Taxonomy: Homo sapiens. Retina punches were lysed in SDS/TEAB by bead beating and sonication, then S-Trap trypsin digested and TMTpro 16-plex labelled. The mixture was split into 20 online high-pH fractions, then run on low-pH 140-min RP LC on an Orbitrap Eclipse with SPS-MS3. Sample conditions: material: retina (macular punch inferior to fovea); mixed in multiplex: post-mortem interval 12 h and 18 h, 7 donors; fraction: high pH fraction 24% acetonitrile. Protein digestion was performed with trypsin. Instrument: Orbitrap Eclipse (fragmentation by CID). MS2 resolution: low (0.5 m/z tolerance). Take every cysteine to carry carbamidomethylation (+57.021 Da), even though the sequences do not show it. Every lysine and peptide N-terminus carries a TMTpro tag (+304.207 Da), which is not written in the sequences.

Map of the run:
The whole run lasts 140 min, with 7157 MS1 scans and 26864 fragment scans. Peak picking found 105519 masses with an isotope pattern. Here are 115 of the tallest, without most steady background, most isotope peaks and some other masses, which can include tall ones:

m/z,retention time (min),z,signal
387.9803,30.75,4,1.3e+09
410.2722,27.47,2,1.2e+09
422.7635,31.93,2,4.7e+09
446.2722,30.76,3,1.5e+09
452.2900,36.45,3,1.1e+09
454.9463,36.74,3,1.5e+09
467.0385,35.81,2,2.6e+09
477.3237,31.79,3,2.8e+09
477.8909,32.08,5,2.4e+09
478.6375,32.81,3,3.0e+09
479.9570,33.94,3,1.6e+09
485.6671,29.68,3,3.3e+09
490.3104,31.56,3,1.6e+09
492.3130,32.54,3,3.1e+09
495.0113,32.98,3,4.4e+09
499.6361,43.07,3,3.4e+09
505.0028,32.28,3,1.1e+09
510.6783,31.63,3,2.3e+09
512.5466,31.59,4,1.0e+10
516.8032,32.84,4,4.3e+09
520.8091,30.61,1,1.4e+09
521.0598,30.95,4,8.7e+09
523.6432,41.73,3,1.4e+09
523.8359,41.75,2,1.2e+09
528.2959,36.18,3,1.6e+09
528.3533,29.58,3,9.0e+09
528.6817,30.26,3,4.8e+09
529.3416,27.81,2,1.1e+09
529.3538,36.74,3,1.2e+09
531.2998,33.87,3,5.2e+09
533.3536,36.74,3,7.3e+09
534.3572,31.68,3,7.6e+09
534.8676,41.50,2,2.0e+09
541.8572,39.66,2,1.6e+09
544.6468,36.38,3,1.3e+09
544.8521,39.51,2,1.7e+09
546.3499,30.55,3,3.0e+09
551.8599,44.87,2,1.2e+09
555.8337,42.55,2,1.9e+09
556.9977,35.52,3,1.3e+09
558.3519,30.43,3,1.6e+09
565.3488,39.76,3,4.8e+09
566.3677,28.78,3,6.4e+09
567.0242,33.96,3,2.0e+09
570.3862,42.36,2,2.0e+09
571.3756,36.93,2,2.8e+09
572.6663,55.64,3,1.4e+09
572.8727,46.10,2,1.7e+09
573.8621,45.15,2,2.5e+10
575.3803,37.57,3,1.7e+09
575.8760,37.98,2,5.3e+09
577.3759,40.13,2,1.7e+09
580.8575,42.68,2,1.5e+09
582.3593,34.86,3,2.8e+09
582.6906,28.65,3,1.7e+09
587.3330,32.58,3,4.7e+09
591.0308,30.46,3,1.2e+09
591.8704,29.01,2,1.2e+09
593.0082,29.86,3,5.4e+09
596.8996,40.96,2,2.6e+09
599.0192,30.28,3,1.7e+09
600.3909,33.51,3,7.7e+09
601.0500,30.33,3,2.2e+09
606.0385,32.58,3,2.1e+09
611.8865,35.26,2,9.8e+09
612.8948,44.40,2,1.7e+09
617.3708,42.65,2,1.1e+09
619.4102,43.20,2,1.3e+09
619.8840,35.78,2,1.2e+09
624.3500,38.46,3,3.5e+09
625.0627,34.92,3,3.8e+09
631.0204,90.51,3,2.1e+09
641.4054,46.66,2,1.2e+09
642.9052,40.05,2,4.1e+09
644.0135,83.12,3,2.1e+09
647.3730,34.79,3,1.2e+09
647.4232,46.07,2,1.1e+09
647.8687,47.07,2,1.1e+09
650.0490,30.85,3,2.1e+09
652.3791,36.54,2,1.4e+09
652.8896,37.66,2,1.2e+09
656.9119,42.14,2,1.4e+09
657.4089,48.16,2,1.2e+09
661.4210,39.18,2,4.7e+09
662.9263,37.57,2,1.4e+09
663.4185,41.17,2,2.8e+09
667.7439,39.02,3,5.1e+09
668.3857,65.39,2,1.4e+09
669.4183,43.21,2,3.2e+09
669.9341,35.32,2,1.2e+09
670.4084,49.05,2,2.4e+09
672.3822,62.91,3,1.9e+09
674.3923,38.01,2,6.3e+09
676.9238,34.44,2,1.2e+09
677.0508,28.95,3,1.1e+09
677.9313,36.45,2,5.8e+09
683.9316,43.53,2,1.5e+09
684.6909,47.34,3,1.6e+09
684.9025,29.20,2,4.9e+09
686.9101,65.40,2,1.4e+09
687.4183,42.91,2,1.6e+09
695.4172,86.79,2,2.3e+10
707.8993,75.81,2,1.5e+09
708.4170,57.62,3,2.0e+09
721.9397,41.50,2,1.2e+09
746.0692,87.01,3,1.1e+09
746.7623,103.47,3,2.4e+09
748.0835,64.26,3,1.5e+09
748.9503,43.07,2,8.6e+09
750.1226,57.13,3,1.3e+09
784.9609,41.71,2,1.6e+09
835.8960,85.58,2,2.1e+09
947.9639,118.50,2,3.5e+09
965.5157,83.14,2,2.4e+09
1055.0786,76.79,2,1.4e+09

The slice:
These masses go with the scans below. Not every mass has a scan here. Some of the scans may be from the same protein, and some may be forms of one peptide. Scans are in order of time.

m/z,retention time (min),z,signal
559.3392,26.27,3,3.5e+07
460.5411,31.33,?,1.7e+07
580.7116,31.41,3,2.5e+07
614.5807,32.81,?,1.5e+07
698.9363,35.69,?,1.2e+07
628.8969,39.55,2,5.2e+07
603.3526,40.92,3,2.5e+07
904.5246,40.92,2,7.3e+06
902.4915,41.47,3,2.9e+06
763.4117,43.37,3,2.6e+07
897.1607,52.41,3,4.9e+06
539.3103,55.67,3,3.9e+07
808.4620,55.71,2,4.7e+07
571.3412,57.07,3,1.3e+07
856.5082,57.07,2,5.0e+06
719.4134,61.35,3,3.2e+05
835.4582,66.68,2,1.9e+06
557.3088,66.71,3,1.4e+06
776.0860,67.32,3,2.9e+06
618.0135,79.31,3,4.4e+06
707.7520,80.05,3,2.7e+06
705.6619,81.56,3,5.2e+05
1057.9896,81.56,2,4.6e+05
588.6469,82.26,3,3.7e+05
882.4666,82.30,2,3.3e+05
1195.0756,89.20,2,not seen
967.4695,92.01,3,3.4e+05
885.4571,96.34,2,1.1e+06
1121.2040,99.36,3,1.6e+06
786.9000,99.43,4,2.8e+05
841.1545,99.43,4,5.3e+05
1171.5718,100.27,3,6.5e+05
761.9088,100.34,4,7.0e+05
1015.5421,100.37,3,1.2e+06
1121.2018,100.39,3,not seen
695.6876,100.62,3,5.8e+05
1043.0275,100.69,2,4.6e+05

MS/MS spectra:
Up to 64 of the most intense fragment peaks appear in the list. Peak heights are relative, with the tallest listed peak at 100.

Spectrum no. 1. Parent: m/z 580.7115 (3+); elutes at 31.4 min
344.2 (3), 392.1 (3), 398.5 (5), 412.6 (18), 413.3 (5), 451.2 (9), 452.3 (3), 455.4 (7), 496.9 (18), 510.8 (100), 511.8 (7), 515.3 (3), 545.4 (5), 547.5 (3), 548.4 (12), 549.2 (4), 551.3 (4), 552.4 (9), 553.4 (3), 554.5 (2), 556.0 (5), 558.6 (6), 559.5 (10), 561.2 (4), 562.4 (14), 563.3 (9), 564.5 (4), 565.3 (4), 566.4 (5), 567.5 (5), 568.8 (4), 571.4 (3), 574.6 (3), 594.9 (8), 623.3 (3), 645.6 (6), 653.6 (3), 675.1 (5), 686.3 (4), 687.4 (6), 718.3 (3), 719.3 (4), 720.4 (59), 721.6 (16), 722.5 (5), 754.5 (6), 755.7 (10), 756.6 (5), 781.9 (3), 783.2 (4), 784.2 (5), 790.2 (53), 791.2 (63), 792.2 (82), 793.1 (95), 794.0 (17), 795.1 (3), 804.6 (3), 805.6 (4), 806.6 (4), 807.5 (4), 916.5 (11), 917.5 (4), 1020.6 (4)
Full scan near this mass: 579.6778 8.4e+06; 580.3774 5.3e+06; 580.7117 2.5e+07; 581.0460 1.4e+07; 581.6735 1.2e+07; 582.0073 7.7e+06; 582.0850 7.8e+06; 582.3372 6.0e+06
Call: SKPVPATK - 99%
Protein: Kinesin-like protein KIF1A (KIF1A, Q12756) (or a close relative)
Matched peaks:
- 392.1: b1
- 412.6: b2++
- 451.2: y1
- 452.3: y1 M+1
- 510.8: b4++
- 552.4: y2
- 553.4: y2 M+1
- 559.5: b5++
- 623.3: y3
- 675.1: y7++
- 720.4: y4
- 721.6: y4 M+1
- 916.5: y6
- 917.5: y6 M+1
- 1020.6: b4

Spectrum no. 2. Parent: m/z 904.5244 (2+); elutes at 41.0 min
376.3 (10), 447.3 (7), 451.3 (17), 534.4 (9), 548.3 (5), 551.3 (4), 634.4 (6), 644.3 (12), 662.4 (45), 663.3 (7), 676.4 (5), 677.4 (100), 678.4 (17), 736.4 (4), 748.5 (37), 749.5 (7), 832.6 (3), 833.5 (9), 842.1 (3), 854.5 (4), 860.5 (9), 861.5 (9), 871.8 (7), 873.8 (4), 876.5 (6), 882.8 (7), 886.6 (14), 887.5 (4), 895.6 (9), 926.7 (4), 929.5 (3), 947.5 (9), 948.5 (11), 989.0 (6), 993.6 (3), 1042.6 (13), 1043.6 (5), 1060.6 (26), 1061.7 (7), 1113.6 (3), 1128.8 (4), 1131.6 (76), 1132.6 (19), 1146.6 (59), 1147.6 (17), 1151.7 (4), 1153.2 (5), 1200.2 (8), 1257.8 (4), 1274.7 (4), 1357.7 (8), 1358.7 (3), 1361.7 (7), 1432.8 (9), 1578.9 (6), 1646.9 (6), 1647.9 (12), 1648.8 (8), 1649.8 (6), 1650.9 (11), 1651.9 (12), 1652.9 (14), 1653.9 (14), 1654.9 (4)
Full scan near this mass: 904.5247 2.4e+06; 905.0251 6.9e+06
Call: AASQPTSLAPEK - 99%
Protein: Membrane-bound acylglycerophosphatidylinositol O-acyltransferase MBOAT7 (MBOAT7, Q96N66)
Matched peaks:
- 376.3: b1
- 447.3: b2
- 451.3: y1
- 534.4: b3
- 634.4: a4
- 644.3: b4-H2O
- 662.4: b4
- 663.3: b4 M+1
- 677.4: y3
- 678.4: y3 M+1
- 748.5: y4
- 749.5: y4 M+1
- 832.6: a6
- 860.5: b6
- 861.5: y5
- 895.6: p-H2O++
- 929.5: b7-H2O
- 947.5: b7
- 948.5: y6
- 1042.6: b8-H2O
- 1060.6: b8
- 1061.7: b8 M+1
- 1113.6: b9-H2O
- 1128.8: y8-H2O
- 1131.6: b9
- 1132.6: b9 M+1
- 1146.6: y8
- 1147.6: y8 M+1
- 1257.8: y9-NH3
- 1274.7: y9
- 1357.7: b11
- 1358.7: b11 M+1
- 1361.7: y10
- 1432.8: y11

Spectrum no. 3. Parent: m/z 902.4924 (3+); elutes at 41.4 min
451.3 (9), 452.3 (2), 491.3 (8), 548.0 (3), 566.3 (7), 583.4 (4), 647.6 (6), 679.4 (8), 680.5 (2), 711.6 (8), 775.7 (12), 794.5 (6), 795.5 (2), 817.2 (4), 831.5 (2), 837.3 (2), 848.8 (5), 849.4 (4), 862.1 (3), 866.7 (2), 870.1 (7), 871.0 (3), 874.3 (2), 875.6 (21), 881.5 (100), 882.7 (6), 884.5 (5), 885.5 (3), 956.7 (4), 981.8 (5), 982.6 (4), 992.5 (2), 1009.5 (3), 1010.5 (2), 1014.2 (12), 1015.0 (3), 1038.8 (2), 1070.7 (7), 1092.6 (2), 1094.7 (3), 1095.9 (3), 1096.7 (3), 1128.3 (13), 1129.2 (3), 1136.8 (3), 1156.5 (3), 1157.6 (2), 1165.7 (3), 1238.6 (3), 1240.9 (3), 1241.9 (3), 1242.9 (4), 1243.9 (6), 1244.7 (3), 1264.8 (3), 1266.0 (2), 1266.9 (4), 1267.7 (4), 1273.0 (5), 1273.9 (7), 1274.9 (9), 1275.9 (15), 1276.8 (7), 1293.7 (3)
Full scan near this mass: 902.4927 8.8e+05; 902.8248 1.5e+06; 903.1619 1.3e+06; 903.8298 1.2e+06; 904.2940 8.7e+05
Call: EKDLAQQQM[+15.9949]QSDLDK - 99%
Protein: Rootletin (CROCC, Q5TZA2)
Matched peaks:
- 451.3: y1
- 452.3: y1 M+1
- 491.3: b3++
- 566.3: y2
- 679.4: y3
- 680.5: y3 M+1
- 711.6: b7++
- 775.7: b8++
- 794.5: y4
- 795.5: y4 M+1
- 866.7: b2
- 881.5: y5
- 956.7: b11++
- 1009.5: y6
- 1010.5: y6 M+1
- 1014.2: b12++
- 1070.7: b13++
- 1094.7: b4
- 1128.3: b14++
- 1156.5: y7
- 1157.6: y7 M+1
- 1165.7: b5
- 1275.9: b6-H2O
- 1293.7: b6

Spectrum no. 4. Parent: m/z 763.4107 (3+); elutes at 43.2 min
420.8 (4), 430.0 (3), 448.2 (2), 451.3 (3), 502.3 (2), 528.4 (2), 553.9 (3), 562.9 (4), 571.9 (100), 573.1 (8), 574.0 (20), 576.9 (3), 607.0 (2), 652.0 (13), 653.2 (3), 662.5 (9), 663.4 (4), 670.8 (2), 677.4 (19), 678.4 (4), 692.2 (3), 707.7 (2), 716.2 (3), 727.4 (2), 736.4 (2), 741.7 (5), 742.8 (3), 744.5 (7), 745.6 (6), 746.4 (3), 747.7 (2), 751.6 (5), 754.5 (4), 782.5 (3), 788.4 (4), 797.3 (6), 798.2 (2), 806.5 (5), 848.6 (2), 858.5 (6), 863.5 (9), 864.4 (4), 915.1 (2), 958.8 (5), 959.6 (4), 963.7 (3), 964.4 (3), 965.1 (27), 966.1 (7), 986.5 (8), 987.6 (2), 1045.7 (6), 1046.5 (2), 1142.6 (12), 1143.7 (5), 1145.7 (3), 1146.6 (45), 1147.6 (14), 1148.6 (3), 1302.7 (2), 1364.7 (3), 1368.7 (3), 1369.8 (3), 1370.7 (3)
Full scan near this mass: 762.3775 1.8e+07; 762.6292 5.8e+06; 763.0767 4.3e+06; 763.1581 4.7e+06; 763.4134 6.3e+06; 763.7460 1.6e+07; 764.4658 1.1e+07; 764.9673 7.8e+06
Call: AGGGPTLQCPPPSSPEK - 90%
Protein: Membrane-bound acylglycerophosphatidylinositol O-acyltransferase MBOAT7 (MBOAT7, Q96N66)
Matched peaks:
- 451.3: y1
- 571.9: y8++
- 574.0: b9++
- 652.0: y9++
- 670.8: b11++
- 677.4: y3
- 678.4: y3 M+1
- 727.4: b6-H2O
- 806.5: b14++
- 858.5: b7
- 986.5: b8
- 987.6: b8 M+1
- 1045.7: y7
- 1046.5: y7 M+1
- 1142.6: y8
- 1143.7: y8 M+1
- 1146.6: b9
- 1147.6: b9 M+1
- 1302.7: y9

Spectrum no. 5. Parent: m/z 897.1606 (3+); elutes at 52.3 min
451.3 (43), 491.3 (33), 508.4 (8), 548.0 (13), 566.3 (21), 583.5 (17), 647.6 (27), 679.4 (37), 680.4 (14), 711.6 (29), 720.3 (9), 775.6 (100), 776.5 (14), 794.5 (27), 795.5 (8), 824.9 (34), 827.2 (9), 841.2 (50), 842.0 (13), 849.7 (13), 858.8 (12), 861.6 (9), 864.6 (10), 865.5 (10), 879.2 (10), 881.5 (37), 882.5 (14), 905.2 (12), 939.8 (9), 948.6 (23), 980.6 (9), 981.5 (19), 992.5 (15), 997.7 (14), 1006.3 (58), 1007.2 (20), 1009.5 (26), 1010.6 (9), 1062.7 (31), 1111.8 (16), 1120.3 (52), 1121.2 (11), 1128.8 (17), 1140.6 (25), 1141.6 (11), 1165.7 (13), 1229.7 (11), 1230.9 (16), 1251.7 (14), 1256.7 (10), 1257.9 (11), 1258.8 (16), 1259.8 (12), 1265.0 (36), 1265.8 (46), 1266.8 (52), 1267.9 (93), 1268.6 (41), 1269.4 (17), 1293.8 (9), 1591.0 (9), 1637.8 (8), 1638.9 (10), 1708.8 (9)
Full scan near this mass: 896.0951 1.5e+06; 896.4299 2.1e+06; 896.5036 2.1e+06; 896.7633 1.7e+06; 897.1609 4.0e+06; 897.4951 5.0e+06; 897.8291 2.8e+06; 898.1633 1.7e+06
Relative to scan 3, the neutral mass is about 16.00 Da lighter. The peaks in common include that scan's b7++, b8++, y1, y2, y3, y4, y5 and y6. Moved by the same mass, divided by the ion's charge: scan 3's b11++ to 948.6, b12++ to 1006.3, b13++ to 1062.7, b14++ to 1120.3, y7 to 1140.6.
Call: EKDLAQQQMQSDLDK - 99%
Protein: Rootletin (CROCC, Q5TZA2)
Matched peaks:
- 451.3: y1
- 491.3: b3++
- 548.0: b4++
- 566.3: y2
- 583.5: b5++
- 647.6: b6++
- 679.4: y3
- 680.4: y3 M+1
- 711.6: b7++
- 775.6: b8++
- 794.5: y4
- 795.5: y4 M+1
- 841.2: b9++
- 881.5: y5
- 882.5: y5 M+1
- 905.2: b10++
- 948.6: b11++
- 981.5: b3
- 992.5: y6-NH3
- 1006.3: b12++
- 1009.5: y6
- 1010.6: y6 M+1
- 1062.7: b13++
- 1120.3: b14++
- 1128.8: y14++
- 1140.6: y7
- 1141.6: y7 M+1
- 1165.7: b5
- 1265.8: a6
- 1268.6: y8
- 1269.4: y8 M+1
- 1293.8: b6
- 1708.8: y12

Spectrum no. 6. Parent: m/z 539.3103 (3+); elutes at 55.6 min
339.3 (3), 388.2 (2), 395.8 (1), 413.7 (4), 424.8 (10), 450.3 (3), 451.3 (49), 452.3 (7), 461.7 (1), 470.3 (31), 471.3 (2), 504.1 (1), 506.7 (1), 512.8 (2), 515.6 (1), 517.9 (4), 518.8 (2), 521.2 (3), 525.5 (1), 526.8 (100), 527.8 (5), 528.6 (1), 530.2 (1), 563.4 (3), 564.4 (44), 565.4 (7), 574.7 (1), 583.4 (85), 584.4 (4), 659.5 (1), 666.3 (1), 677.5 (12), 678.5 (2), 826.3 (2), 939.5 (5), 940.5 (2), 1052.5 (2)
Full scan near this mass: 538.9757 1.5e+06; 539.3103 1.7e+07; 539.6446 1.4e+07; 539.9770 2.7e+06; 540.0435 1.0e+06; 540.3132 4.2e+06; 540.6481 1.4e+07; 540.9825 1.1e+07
Call: ADSVSSSNIK - 95%
Protein: Nuclear cap-binding protein subunit 3 (NCBP3, Q53F19)
Matched peaks:
- 451.3: y1
- 452.3: y1 M+1
- 517.9: b8-H2O++
- 526.8: b8++
- 563.4: y8++
- 564.4: y2
- 565.4: y2 M+1
- 583.4: b9++
- 677.5: b4
- 939.5: y6
- 940.5: y6 M+1
- 1052.5: b8

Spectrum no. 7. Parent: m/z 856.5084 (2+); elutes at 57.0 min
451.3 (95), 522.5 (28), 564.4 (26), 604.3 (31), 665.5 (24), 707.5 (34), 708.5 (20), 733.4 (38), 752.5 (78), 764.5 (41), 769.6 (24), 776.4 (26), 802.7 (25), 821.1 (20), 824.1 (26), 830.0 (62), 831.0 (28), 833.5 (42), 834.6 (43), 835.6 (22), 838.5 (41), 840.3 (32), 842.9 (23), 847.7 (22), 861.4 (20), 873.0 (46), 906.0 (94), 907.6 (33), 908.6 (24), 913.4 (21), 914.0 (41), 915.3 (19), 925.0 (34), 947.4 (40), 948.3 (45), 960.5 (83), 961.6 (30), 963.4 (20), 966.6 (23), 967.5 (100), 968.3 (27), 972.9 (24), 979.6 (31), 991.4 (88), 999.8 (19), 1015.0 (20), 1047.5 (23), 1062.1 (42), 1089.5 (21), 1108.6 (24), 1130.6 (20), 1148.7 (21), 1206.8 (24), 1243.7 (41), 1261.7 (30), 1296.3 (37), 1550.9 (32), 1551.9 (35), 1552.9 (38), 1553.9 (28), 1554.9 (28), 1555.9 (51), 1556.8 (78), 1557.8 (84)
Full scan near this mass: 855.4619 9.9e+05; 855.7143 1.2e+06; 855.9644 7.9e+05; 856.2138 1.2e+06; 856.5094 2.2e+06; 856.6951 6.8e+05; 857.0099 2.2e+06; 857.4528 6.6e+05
Call: GLEEQVSTLK - 99%
Protein: Rootletin (CROCC, Q5TZA2)
Matched peaks:
- 451.3: y1
- 564.4: y2
- 604.3: b3
- 665.5: y3
- 733.4: b4
- 752.5: y4
- 847.7: p-H2O++
- 861.4: b5
- 960.5: b6
- 961.6: b6 M+1
- 979.6: y6
- 1047.5: b7
- 1108.6: y7
- 1130.6: b8-H2O
- 1148.7: b8
- 1243.7: b9-H2O
- 1261.7: b9

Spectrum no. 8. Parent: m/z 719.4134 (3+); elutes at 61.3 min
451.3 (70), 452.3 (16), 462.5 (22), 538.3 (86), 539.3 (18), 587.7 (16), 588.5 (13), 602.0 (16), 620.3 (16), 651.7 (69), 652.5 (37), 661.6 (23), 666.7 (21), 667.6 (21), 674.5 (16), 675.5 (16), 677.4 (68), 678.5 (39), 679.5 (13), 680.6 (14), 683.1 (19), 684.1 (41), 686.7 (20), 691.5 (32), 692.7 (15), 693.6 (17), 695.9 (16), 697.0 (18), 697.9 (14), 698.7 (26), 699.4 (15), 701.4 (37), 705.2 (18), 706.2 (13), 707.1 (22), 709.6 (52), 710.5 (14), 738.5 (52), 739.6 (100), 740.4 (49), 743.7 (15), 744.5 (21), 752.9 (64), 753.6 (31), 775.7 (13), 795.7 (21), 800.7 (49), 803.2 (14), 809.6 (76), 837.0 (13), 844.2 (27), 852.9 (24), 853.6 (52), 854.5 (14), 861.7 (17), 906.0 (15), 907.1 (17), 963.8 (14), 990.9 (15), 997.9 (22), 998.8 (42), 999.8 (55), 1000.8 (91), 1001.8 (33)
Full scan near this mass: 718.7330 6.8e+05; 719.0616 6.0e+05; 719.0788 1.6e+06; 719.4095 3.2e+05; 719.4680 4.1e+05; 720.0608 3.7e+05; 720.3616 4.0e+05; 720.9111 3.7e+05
Call: LRAEEASLQDSLSK with an M+1 precursor - 99%
Protein: Rootletin (CROCC, Q5TZA2) (or a close relative)
Matched peaks:
- 451.3: y1
- 538.3: y2
- 539.3: y2 M+1
- 691.5: y10++
- 709.6: b10++
- 738.5: y4
- 752.9: b11++
- 809.6: b12++
- 852.9: b13++
- 853.6: y5
- 854.5: y5 M+1

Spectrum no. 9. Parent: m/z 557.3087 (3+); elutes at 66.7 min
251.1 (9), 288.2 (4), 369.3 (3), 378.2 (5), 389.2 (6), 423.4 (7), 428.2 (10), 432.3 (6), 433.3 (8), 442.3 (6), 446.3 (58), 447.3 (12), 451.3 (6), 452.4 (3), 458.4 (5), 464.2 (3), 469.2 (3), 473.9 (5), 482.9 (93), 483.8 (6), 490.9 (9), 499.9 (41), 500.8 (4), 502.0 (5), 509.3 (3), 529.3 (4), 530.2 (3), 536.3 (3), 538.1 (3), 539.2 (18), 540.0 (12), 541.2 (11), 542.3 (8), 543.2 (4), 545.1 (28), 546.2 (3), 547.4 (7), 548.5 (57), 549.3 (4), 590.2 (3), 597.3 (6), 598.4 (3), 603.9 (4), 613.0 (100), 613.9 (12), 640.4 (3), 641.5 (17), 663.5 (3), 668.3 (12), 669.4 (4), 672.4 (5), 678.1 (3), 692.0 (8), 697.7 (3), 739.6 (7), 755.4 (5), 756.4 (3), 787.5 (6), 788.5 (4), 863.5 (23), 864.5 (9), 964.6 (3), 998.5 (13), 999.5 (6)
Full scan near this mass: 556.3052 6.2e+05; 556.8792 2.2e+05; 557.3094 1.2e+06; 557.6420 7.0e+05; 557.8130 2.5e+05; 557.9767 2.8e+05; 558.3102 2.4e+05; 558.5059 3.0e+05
Call: YEASQDLLGTLR - 99%
Protein: Rootletin (CROCC, Q5TZA2) (or a close relative)
Matched peaks:
- 288.2: y2
- 389.2: y3
- 428.2: y4-H2O
- 446.3: y4
- 447.3: y4 M+1
- 458.4: y8++
- 490.9: b6-H2O++
- 499.9: b6++
- 502.0: y9++
- 597.3: b2
- 613.0: b8++
- 640.4: a3
- 641.5: b9++
- 668.3: b3
- 669.4: b3 M+1
- 672.4: y6
- 692.0: b10++
- 755.4: b4
- 756.4: b4 M+1
- 787.5: y7
- 788.5: y7 M+1
- 998.5: b6
- 999.5: b6 M+1

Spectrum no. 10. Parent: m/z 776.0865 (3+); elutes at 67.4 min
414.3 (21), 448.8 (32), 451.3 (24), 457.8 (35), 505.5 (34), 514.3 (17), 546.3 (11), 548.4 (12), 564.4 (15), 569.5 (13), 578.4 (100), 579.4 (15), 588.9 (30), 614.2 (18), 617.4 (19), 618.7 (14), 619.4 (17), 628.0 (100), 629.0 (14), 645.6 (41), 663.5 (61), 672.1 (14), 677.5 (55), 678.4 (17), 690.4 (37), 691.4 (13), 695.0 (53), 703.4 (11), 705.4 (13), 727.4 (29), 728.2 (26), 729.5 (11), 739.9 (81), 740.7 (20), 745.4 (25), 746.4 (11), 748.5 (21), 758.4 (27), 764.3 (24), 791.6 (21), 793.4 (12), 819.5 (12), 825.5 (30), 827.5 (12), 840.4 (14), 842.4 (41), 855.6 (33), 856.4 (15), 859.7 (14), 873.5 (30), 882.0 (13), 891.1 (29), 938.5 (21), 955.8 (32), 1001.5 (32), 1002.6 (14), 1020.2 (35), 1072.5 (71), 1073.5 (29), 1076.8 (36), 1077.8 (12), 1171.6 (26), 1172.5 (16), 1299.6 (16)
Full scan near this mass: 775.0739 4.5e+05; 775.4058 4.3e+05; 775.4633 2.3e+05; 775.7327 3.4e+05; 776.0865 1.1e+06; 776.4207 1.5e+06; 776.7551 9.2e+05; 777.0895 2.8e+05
Call: SNLAHSLQVAQQQAEELR - 99%
Protein: Rootletin (CROCC, Q5TZA2)
Matched peaks:
- 414.3: b5++
- 457.8: b6++
- 514.3: b7++
- 546.3: y4
- 578.4: b8++
- 617.4: y5
- 619.4: b3
- 628.0: b9++
- 663.5: b10++
- 690.4: b4
- 691.4: b4 M+1
- 727.4: b11++ or y6-H2O
- 745.4: y6
- 746.4: y6 M+1
- 791.6: b12++
- 827.5: b5
- 855.6: b13++
- 873.5: y7
- 882.0: b14-H2O++
- 891.1: b14++
- 955.8: b15++
- 1001.5: y8
- 1002.6: y8 M+1
- 1020.2: b16++
- 1072.5: y9
- 1073.5: y9 M+1
- 1076.8: b17++
- 1171.6: y10
- 1172.5: y10 M+1
- 1299.6: y11

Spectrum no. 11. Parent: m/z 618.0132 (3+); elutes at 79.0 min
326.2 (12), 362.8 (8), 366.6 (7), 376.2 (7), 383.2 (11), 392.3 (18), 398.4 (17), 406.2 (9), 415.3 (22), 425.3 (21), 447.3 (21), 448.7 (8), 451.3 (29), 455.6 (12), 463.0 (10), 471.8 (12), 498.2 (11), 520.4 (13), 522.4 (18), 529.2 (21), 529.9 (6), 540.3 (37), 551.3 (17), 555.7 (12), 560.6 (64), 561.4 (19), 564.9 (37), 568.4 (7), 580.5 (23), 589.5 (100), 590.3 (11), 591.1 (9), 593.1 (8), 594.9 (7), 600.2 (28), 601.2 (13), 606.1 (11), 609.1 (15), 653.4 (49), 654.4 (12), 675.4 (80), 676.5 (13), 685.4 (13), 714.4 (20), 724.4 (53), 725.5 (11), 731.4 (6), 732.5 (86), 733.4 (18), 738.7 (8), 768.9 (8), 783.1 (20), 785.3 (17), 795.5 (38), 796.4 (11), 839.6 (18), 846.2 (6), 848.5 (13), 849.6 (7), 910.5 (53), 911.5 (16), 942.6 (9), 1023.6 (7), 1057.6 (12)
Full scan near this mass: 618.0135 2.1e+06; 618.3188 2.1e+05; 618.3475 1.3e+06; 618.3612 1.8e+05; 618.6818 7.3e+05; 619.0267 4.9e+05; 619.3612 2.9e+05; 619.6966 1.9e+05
Call: AALDGPLDAALDHLR - 99%
Protein: Kinesin-like protein KIF1A (KIF1A, Q12756)
Matched peaks:
- 362.8: y6++
- 376.2: b1
- 398.4: y7++
- 425.3: y3
- 447.3: b2
- 463.0: b7-H2O++
- 471.8: b7++
- 520.4: b8-H2O++
- 529.2: b8++
- 540.3: y4
- 560.6: y10++ or b3
- 564.9: b9++
- 589.5: y11++
- 653.4: y5
- 654.4: y5 M+1
- 675.4: b4
- 676.5: b4 M+1
- 714.4: b5-H2O or b12++
- 724.4: y6
- 725.5: y6 M+1
- 732.5: b5
- 733.4: b5 M+1
- 783.1: b13++
- 795.5: y7
- 796.4: y7 M+1
- 839.6: b14++
- 910.5: y8
- 911.5: y8 M+1
- 942.6: b7
- 1023.6: y9
- 1057.6: b8

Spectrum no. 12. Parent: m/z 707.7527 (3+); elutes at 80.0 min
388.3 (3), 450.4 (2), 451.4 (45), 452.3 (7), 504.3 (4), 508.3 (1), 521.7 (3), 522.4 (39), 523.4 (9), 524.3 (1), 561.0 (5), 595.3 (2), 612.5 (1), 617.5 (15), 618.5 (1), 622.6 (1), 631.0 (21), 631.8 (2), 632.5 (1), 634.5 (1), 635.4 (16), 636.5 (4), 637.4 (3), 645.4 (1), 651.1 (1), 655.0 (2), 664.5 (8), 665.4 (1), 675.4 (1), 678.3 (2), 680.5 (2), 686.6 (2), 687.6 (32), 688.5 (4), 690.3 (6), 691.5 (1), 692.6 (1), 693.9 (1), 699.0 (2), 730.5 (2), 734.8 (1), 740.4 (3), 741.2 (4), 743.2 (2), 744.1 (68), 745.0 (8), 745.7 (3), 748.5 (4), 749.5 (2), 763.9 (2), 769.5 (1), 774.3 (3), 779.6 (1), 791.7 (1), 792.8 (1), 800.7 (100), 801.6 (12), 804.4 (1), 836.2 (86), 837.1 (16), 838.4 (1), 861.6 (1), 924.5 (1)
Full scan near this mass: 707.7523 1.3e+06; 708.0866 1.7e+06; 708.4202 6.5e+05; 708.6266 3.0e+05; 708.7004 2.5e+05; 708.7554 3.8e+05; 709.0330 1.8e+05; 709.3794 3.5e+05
Call: EQLEAEGQALLLAK - 99%
Protein: Rootletin (CROCC, Q5TZA2)
Matched peaks:
- 451.4: y1
- 452.3: y1 M+1
- 504.3: y2-H2O
- 522.4: y2
- 523.4: y2 M+1
- 617.5: y3-H2O
- 618.5: y3-H2O M+1
- 631.0: b9++
- 635.4: y3
- 636.5: y3 M+1
- 687.6: b10++
- 744.1: b11++
- 748.5: y4
- 749.5: y4 M+1
- 800.7: b12++
- 836.2: b13++

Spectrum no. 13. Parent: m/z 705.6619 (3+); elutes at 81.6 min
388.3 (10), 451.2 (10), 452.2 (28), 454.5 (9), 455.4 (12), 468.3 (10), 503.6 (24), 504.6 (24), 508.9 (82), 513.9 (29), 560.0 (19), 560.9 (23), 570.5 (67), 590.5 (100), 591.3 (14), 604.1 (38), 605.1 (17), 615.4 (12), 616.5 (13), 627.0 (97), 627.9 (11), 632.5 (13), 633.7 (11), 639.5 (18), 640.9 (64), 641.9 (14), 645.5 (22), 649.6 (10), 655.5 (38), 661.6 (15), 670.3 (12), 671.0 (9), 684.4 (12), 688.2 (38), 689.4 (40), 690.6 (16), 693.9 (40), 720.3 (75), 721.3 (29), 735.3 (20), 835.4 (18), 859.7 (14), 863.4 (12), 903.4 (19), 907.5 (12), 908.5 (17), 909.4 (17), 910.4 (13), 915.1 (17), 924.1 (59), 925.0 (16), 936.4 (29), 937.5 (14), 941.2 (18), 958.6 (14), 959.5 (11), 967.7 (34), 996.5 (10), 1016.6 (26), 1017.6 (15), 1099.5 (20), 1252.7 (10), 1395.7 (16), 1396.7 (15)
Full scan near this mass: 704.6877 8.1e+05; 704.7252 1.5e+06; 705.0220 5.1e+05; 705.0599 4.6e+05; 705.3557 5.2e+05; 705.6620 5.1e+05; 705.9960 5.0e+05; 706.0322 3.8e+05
Call: YFCQLYTDPPQESY - 99%
Protein: Cell adhesion molecule 1 (CADM1, Q9BY67)
Matched peaks:
- 468.3: b1
- 508.9: b5++
- 590.5: b6++
- 615.4: b2
- 640.9: b7++
- 689.4: b8-H2O++
- 720.3: y6
- 721.3: y6 M+1
- 835.4: y7
- 859.7: b11++
- 903.4: b4
- 915.1: b12-H2O++
- 924.1: b12++
- 936.4: y8
- 937.5: y8 M+1
- 958.6: b13-H2O++
- 967.7: b13++
- 1016.6: b5
- 1017.6: b5 M+1
- 1099.5: y9
- 1395.7: b8
- 1396.7: b8 M+1

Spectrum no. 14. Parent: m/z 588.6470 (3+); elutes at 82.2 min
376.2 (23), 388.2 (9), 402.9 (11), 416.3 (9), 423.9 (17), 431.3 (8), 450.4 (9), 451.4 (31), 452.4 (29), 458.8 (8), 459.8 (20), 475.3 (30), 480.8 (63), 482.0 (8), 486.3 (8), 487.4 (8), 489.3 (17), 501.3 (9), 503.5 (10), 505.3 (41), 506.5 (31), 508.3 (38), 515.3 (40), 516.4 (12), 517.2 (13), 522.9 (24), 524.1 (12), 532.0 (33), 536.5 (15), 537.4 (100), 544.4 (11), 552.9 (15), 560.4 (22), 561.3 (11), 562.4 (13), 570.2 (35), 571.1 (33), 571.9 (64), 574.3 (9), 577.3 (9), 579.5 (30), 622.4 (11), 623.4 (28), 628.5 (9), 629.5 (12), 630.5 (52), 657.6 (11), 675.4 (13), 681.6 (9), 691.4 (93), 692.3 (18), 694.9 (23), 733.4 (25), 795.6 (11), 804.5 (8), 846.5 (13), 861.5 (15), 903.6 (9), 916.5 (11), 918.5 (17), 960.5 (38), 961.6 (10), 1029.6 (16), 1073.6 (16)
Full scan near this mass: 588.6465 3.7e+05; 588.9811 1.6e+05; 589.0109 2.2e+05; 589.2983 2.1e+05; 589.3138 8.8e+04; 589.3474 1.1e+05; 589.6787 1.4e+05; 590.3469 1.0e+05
Call: LADELGGLWENSR - 99%
Protein: Speckle-type POZ protein (SPOP, O43791)
Matched peaks:
- 376.2: y3
- 402.9: y6++
- 431.3: y7++
- 459.8: y8++
- 480.8: b7++
- 487.4: y4-H2O
- 489.3: b2
- 505.3: y4
- 537.4: b8++
- 630.5: b9++
- 691.4: y5
- 692.3: y5 M+1
- 694.9: b10++
- 733.4: b4
- 795.6: b12++
- 804.5: y6
- 846.5: b5
- 861.5: y7
- 903.6: b6
- 918.5: y8
- 960.5: b7
- 961.6: b7 M+1
- 1073.6: b8

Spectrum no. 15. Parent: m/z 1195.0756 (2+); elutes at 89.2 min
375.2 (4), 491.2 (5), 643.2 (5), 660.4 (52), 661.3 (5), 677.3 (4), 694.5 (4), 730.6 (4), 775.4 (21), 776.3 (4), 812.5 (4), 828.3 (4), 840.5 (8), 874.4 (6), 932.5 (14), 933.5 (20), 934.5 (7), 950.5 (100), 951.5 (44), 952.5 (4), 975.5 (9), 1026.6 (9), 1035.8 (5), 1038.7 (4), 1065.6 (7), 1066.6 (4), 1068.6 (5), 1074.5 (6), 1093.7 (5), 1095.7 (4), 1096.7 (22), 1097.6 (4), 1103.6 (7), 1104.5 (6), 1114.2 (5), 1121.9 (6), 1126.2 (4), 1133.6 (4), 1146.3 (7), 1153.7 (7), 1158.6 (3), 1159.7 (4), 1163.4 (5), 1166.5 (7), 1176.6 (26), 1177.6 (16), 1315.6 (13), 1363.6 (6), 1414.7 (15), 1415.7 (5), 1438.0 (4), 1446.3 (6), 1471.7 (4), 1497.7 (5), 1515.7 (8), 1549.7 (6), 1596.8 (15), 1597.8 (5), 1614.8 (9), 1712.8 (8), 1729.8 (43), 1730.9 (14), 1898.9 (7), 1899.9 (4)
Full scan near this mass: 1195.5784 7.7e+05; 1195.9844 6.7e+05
Call: WGEYWCEVTVN[+0.9840]GLDTVR - 90%
Protein: Large ribosomal subunit protein bL9m (MRPL9, Q9BYD2)
Matched peaks:
- 375.2: y3
- 491.2: b1
- 660.4: y6
- 661.3: y6 M+1
- 677.3: b3
- 775.4: y7
- 776.3: y7 M+1
- 812.5: a4
- 840.5: b4
- 874.4: y8
- 975.5: y9
- 1026.6: b5
- 1074.5: y10
- 1158.6: a6
- 1315.6: b7
- 1363.6: y12
- 1414.7: b8
- 1415.7: b8 M+1
- 1497.7: b9-H2O
- 1515.7: b9
- 1549.7: y13
- 1596.8: b10-H2O
- 1614.8: b10
- 1729.8: b11
- 1730.9: b11 M+1
- 1898.9: y16
- 1899.9: b13

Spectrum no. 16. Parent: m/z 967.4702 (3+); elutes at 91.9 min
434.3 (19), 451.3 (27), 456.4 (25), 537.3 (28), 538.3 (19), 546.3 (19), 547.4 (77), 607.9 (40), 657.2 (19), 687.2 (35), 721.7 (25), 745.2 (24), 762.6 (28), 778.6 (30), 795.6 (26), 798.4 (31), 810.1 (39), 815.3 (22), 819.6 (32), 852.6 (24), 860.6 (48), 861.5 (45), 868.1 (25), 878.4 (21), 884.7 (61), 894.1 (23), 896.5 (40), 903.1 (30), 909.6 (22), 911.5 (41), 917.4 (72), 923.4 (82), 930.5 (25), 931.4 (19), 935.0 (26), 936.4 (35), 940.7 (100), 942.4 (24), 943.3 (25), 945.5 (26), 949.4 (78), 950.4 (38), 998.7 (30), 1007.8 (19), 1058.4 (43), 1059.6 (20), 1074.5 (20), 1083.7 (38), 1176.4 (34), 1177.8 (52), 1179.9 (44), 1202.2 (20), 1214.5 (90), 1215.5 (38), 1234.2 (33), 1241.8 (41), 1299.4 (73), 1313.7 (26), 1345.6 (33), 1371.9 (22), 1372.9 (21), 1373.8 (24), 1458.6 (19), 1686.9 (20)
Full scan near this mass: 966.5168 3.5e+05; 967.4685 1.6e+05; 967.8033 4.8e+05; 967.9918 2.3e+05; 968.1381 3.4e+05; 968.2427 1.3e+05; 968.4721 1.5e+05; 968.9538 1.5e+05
Call: ELPPGIGDMVELMGVQDQHMDER - 99%
Protein: Janus kinase and microtubule-interacting protein 1 (JAKMIP1, Q96N16)
Matched peaks:
- 434.3: b1
- 456.4: b6++
- 547.4: b2
- 607.9: y10++ or b9++
- 687.2: y5
- 778.6: b12++
- 798.4: b5
- 815.3: y6
- 909.6: y15++
- 911.5: b6
- 930.5: y7
- 1058.4: y8
- 1059.6: y8 M+1
- 1083.7: b8
- 1176.4: b19++
- 1177.8: y21++
- 1214.5: y10
- 1215.5: y10 M+1
- 1234.2: y22++
- 1241.8: b20++
- 1299.4: b21++
- 1313.7: b10
- 1345.6: y11
- 1458.6: y12
- 1686.9: b13

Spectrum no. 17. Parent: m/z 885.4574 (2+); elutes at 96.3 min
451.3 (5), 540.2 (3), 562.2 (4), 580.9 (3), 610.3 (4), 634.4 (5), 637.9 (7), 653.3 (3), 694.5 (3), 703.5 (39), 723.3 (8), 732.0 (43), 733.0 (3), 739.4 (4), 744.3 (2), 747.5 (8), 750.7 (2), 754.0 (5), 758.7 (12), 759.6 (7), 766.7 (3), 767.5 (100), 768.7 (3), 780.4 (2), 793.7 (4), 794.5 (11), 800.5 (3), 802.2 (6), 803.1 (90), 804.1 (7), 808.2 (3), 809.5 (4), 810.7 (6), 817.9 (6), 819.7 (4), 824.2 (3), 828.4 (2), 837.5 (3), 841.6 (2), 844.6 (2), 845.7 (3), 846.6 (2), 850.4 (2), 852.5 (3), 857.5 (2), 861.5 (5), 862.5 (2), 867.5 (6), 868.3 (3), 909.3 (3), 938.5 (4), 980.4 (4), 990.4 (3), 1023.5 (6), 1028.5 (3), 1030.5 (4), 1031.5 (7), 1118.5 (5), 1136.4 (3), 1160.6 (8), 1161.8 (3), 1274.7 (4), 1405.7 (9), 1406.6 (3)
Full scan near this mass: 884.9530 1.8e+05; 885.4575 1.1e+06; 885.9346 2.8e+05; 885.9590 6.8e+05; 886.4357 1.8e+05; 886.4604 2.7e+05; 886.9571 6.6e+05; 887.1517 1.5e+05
Call: ETVINGLENMGAAF - 90%
Protein: Prostaglandin reductase 2 (PTGR2, Q8N8N7)
Matched peaks:
- 610.3: y6
- 634.4: b3
- 739.4: y7
- 747.5: b4
- 852.5: y8
- 861.5: b5
- 862.5: b5 M+1
- 909.3: y9
- 1023.5: y10
- 1031.5: b7
- 1118.5: y11-H2O
- 1160.6: b8
- 1161.8: b8 M+1
- 1274.7: b9
- 1405.7: b10
- 1406.6: b10 M+1

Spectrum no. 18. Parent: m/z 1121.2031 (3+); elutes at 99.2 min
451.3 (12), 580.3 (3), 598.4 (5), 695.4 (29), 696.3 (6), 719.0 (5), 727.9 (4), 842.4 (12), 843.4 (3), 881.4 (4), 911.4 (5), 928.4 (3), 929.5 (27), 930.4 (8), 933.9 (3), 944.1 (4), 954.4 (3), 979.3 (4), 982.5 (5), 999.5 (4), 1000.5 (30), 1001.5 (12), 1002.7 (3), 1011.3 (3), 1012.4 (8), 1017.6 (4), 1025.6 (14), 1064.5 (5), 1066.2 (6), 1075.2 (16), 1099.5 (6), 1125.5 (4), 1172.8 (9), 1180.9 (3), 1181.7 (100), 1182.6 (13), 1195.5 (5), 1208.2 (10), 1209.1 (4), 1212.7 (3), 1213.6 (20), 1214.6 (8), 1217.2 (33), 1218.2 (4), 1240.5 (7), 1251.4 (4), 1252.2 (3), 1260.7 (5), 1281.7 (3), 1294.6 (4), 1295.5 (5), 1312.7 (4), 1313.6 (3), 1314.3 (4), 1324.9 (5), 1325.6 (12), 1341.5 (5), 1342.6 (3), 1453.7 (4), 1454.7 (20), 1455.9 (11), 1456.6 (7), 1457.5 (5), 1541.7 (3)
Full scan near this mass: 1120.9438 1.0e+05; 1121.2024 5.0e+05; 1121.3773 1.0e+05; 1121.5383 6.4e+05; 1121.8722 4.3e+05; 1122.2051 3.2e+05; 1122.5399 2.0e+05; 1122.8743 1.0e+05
Call: TSVCEMLDTLSDDDYVNVASFN[+0.9840]EK - 98%
Protein: Voltage-dependent calcium channel subunit alpha-2/delta-2 (CACNA2D2, Q9NY47)
Matched peaks:
- 451.3: y1
- 580.3: y2
- 695.4: y3
- 696.3: y3 M+1
- 842.4: y4
- 843.4: y4 M+1
- 881.4: b5
- 929.5: y5
- 930.4: y5 M+1
- 954.4: y14++
- 982.5: y6-H2O
- 1000.5: y6
- 1001.5: y6 M+1
- 1012.4: b6
- 1025.6: b15++
- 1075.2: b16++
- 1099.5: y7
- 1125.5: b7
- 1172.8: b18-H2O++
- 1181.7: b18++
- 1208.2: b19-H2O++
- 1213.6: y8
- 1214.6: y8 M+1
- 1217.2: b19++
- 1240.5: b8
- 1260.7: b20++
- 1312.7: y9
- 1341.5: b9
- 1342.6: b9 M+1
- 1454.7: b10
- 1455.9: b10 M+1
- 1541.7: b11

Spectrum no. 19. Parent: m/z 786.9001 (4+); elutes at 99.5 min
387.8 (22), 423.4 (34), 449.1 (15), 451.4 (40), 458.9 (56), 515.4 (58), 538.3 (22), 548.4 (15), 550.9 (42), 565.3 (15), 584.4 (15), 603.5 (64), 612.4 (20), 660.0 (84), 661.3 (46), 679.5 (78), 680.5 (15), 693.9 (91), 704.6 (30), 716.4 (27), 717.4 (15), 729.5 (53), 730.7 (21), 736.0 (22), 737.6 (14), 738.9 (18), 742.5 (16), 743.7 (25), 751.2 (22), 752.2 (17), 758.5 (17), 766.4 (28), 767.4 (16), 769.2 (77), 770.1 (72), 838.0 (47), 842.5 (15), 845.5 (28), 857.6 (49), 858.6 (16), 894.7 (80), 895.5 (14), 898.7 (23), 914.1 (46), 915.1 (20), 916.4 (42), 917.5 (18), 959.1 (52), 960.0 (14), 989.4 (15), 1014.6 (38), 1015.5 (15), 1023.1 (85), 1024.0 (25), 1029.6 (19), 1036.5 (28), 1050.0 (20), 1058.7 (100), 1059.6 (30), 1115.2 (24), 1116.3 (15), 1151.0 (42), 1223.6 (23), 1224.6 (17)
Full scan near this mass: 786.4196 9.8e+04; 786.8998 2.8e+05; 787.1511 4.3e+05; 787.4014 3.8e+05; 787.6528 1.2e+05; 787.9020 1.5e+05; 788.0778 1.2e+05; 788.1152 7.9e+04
Call: VEQIAAIAQELNELDYHDAVN[+0.9840]VNDR - 50%; VEQIAAIAQELNELDYHDAVNVN[+0.9840]DR - 40%
The doubt is over which residue is modified.
Protein: Alpha-actinin-2 (ACTN2, P35609)
Matched peaks (best match):
- 660.0: y11++
- 661.3: b3
- 716.4: y12++
- 838.0: y14++
- 845.5: b5
- 857.6: b13++
- 894.7: y15++
- 914.1: b14++
- 916.4: b6
- 917.5: b6 M+1
- 959.1: y16++
- 1023.1: y17++
- 1029.6: b7
- 1058.7: y18++
- 1115.2: y19++
- 1151.0: y20++

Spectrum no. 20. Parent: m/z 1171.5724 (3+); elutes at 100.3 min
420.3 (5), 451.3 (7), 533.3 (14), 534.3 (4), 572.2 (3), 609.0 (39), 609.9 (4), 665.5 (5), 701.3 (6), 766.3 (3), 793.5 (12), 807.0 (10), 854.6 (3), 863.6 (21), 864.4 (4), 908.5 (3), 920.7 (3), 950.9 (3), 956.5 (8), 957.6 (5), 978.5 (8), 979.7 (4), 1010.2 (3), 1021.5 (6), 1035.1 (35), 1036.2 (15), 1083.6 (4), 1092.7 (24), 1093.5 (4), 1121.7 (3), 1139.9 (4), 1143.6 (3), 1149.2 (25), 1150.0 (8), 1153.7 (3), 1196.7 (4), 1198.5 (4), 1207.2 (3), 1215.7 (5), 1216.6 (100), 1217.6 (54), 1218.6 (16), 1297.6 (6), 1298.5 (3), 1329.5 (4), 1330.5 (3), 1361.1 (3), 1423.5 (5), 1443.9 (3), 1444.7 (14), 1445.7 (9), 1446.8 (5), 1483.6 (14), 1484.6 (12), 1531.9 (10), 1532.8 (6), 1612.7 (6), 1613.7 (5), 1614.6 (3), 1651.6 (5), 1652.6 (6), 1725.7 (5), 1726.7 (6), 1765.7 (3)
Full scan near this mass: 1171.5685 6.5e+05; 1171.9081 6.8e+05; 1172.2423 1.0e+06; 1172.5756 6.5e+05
Call: DLPYDQCTWEIDDIDIPYYDNLK - 99%
Protein: Chromodomain-helicase-DNA-binding protein 5 (CHD5, Q8TDI0)
Matched peaks:
- 420.3: b1
- 451.3: y1
- 533.3: b2
- 534.3: b2 M+1
- 609.0: y7++
- 665.5: y8++
- 793.5: y4 or b4
- 807.0: b10++
- 863.6: b11++
- 908.5: b5
- 956.5: y5
- 957.6: y5 M+1
- 978.5: b13++
- 1035.1: b14++
- 1083.6: b15-H2O++
- 1092.7: b15++
- 1149.2: b16++
- 1196.7: b7
- 1216.6: y7
- 1217.6: y7 M+1
- 1297.6: b8
- 1298.5: b8 M+1
- 1444.7: y9
- 1445.7: y9 M+1
- 1483.6: b9
- 1484.6: b9 M+1
- 1531.9: b22++
- 1612.7: b10
- 1613.7: b10 M+1
- 1725.7: b11
- 1726.7: b11 M+1

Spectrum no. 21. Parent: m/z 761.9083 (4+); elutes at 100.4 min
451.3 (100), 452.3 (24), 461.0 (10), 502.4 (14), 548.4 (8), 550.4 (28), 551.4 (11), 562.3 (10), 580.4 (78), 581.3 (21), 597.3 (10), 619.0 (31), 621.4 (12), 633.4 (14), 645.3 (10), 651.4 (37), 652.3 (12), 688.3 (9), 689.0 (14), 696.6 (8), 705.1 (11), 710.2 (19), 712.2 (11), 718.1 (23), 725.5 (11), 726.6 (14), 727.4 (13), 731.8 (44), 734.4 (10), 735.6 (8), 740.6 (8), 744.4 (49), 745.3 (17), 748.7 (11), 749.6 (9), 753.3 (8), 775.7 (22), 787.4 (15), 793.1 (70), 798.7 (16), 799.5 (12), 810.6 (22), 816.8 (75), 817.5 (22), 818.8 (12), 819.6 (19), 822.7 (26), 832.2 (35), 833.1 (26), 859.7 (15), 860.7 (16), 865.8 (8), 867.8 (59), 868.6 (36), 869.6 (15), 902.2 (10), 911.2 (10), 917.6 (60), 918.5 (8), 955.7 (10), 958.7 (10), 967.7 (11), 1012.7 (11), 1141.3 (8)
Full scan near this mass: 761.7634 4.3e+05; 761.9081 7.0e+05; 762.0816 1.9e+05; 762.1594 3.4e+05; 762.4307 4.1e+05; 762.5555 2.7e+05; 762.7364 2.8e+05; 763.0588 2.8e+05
Call: SLQADTTNTDTALTTLEEALAEK - 90%
Protein: Isoform 2 of ELKS/Rab6-interacting/CAST family member 1 (ERC1, Q8IUD2-2) (or a close relative)
Matched peaks:
- 451.3: y1
- 452.3: y1 M+1
- 562.3: y2-H2O
- 580.4: y2
- 581.3: y2 M+1
- 633.4: b3 or y3-H2O
- 651.4: y3
- 652.3: y3 M+1
- 705.1: y10++
- 818.8: b13++
- 955.7: y15++
- 1012.7: y16++
- 1141.3: b19++

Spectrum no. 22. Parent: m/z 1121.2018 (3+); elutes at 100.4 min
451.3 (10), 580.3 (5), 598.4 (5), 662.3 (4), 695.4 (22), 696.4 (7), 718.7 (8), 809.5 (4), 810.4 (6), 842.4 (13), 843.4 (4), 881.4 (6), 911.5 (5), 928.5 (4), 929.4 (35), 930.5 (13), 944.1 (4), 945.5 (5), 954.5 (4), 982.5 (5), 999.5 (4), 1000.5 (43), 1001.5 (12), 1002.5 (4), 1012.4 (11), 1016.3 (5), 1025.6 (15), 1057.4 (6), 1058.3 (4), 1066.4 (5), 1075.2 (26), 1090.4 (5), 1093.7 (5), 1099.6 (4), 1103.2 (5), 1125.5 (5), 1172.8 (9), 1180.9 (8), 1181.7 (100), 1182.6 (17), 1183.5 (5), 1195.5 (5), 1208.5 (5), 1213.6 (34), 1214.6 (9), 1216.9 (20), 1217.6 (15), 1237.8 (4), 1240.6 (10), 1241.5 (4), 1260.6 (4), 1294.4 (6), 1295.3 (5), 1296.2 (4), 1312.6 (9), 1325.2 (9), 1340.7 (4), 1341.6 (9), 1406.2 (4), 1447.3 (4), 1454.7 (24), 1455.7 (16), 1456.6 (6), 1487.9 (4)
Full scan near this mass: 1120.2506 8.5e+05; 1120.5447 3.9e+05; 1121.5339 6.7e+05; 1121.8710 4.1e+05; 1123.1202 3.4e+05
Same precursor as scan 18. Recurring here: scan 18's y3, y4, y5, y6, y7, y8, y9 and y14++.
Call: TSVCEMLDTLSDDDYVNVASFN[+0.9840]EK - 98%
Protein: Voltage-dependent calcium channel subunit alpha-2/delta-2 (CACNA2D2, Q9NY47)
Matched peaks:
- 451.3: y1
- 580.3: y2
- 695.4: y3
- 696.4: y3 M+1
- 842.4: y4
- 843.4: y4 M+1
- 881.4: b5
- 929.4: y5
- 930.5: y5 M+1
- 954.5: y14++
- 982.5: y6-H2O
- 1000.5: y6
- 1001.5: y6 M+1
- 1012.4: b6
- 1025.6: b15++
- 1075.2: b16++
- 1099.6: y7
- 1125.5: b7
- 1172.8: b18-H2O++
- 1181.7: b18++
- 1195.5: y8-H2O
- 1213.6: y8
- 1214.6: y8 M+1
- 1216.9: b19++
- 1240.6: b8
- 1241.5: b8 M+1
- 1260.6: b20++
- 1312.6: y9
- 1325.2: b21-H2O++
- 1341.6: b9
- 1454.7: b10
- 1455.7: b10 M+1

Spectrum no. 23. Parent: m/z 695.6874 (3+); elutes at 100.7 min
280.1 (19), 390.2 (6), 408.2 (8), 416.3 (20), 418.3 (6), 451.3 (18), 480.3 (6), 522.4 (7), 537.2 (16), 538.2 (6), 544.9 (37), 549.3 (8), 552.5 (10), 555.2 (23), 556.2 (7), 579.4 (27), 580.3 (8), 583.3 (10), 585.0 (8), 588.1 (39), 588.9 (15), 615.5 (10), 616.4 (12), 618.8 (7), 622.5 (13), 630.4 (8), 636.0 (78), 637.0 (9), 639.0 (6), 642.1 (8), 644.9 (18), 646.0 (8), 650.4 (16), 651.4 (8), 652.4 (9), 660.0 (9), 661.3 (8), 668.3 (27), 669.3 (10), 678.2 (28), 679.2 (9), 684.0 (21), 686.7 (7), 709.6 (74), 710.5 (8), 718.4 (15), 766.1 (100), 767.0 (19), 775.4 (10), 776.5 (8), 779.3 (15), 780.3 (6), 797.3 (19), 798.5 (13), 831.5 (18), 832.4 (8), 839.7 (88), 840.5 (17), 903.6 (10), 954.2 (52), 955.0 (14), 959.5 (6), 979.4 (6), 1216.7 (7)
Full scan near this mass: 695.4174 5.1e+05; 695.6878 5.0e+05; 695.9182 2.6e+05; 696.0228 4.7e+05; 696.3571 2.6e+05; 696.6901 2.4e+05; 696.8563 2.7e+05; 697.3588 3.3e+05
Call: LEGNIQESLELFQTC - 90%
Protein: BBSome complex member BBS4 (BBS4, Q96RK4)
Matched peaks:
- 280.1: y2
- 408.2: y3
- 418.3: b1
- 480.3: b6++
- 537.2: y4-H2O
- 544.9: b7++
- 555.2: y4
- 556.2: y4 M+1
- 579.4: b8-H2O++
- 588.1: b8++
- 618.8: y10-H2O++
- 636.0: b9-H2O++
- 644.9: b9++
- 650.4: y5-H2O
- 651.4: y5-H2O M+1
- 668.3: y5
- 669.3: y5 M+1
- 709.6: b10++
- 718.4: b4
- 766.1: b11++
- 779.3: y6-H2O
- 797.3: y6
- 831.5: b5
- 832.4: b5 M+1
- 839.7: b12++
- 903.6: b13++
- 954.2: b14++
- 959.5: b6
- 979.4: y8-H2O

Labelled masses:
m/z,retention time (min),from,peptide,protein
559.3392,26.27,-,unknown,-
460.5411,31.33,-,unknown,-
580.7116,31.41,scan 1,SKPVPATK,KIF1A (or a close relative)
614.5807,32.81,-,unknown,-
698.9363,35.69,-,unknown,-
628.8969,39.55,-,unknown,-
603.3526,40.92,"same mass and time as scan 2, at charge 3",AASQPTSLAPEK,MBOAT7
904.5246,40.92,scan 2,AASQPTSLAPEK,MBOAT7
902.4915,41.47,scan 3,EKDLAQQQM[+15.9949]QSDLDK,CROCC
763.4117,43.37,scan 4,AGGGPTLQCPPPSSPEK,MBOAT7
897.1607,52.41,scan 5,EKDLAQQQMQSDLDK,CROCC
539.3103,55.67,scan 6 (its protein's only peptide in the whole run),ADSVSSSNIK,NCBP3 (rests on one peptide)
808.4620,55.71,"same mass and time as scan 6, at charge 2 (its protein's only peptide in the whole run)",ADSVSSSNIK,NCBP3 (rests on one peptide)
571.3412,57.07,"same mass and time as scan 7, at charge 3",GLEEQVSTLK,CROCC
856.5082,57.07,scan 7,GLEEQVSTLK,CROCC
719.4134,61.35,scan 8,LRAEEASLQDSLSK with an M+1 precursor,CROCC (or a close relative)
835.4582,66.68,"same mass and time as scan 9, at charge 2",YEASQDLLGTLR,CROCC (or a close relative)
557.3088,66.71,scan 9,YEASQDLLGTLR,CROCC (or a close relative)
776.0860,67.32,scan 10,SNLAHSLQVAQQQAEELR,CROCC
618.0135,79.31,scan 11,AALDGPLDAALDHLR,KIF1A
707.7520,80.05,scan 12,EQLEAEGQALLLAK,CROCC
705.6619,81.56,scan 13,YFCQLYTDPPQESY,CADM1
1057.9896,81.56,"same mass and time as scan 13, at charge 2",YFCQLYTDPPQESY,CADM1
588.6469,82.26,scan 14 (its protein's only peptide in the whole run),LADELGGLWENSR,SPOP (rests on one peptide)
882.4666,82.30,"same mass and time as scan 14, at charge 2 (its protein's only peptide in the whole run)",LADELGGLWENSR,SPOP (rests on one peptide)
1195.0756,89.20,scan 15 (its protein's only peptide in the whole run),WGEYWCEVTVN[+0.9840]GLDTVR,MRPL9 (rests on one peptide)
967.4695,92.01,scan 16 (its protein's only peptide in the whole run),ELPPGIGDMVELMGVQDQHMDER,JAKMIP1 (rests on one peptide)
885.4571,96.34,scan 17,ETVINGLENMGAAF,PTGR2
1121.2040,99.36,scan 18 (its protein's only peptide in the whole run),TSVCEMLDTLSDDDYVNVASFN[+0.9840]EK,CACNA2D2 (rests on one peptide)
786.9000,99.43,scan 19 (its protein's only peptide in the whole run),VEQIAAIAQELNELDYHDAVN[+0.9840]VNDR (site uncertain),ACTN2 (rests on one peptide)
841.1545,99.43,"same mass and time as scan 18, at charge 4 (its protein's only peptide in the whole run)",TSVCEMLDTLSDDDYVNVASFN[+0.9840]EK,CACNA2D2 (rests on one peptide)
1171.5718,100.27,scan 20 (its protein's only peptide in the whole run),DLPYDQCTWEIDDIDIPYYDNLK,CHD5 (rests on one peptide)
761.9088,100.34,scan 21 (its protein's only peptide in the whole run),SLQADTTNTDTALTTLEEALAEK,ERC1 (or a close relative) (rests on one peptide)
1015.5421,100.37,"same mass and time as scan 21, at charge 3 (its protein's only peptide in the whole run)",SLQADTTNTDTALTTLEEALAEK,ERC1 (or a close relative) (rests on one peptide)
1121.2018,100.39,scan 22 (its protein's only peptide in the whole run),TSVCEMLDTLSDDDYVNVASFN[+0.9840]EK,CACNA2D2 (rests on one peptide)
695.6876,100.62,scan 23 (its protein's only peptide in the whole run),LEGNIQESLELFQTC,BBS4 (rests on one peptide)
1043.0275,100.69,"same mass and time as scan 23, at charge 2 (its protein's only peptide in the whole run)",LEGNIQESLELFQTC,BBS4 (rests on one peptide)

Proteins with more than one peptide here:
- Scans 1 and 11: 2 peptides of Kinesin-like protein KIF1A (KIF1A, Q12756). These scans cover residues 981-995 and 1110-1117 of its 1690 residues. 1 of the peptides could also come from a close relative.
- Scans 2 and 4: 2 peptides of Membrane-bound acylglycerophosphatidylinositol O-acyltransferase MBOAT7 (MBOAT7, Q96N66). These scans cover residues 272-288 and 457-468 of its 472 residues.
- Scans 3, 5, 7, 8, 9, 10 and 12: 6 peptides of Rootletin (CROCC, Q5TZA2). These scans cover residues 378-392, 542-553, 606-623, 727-740, 928-941 and 1985-1994 of its 2017 residues. 2 of the peptides could also come from a close relative.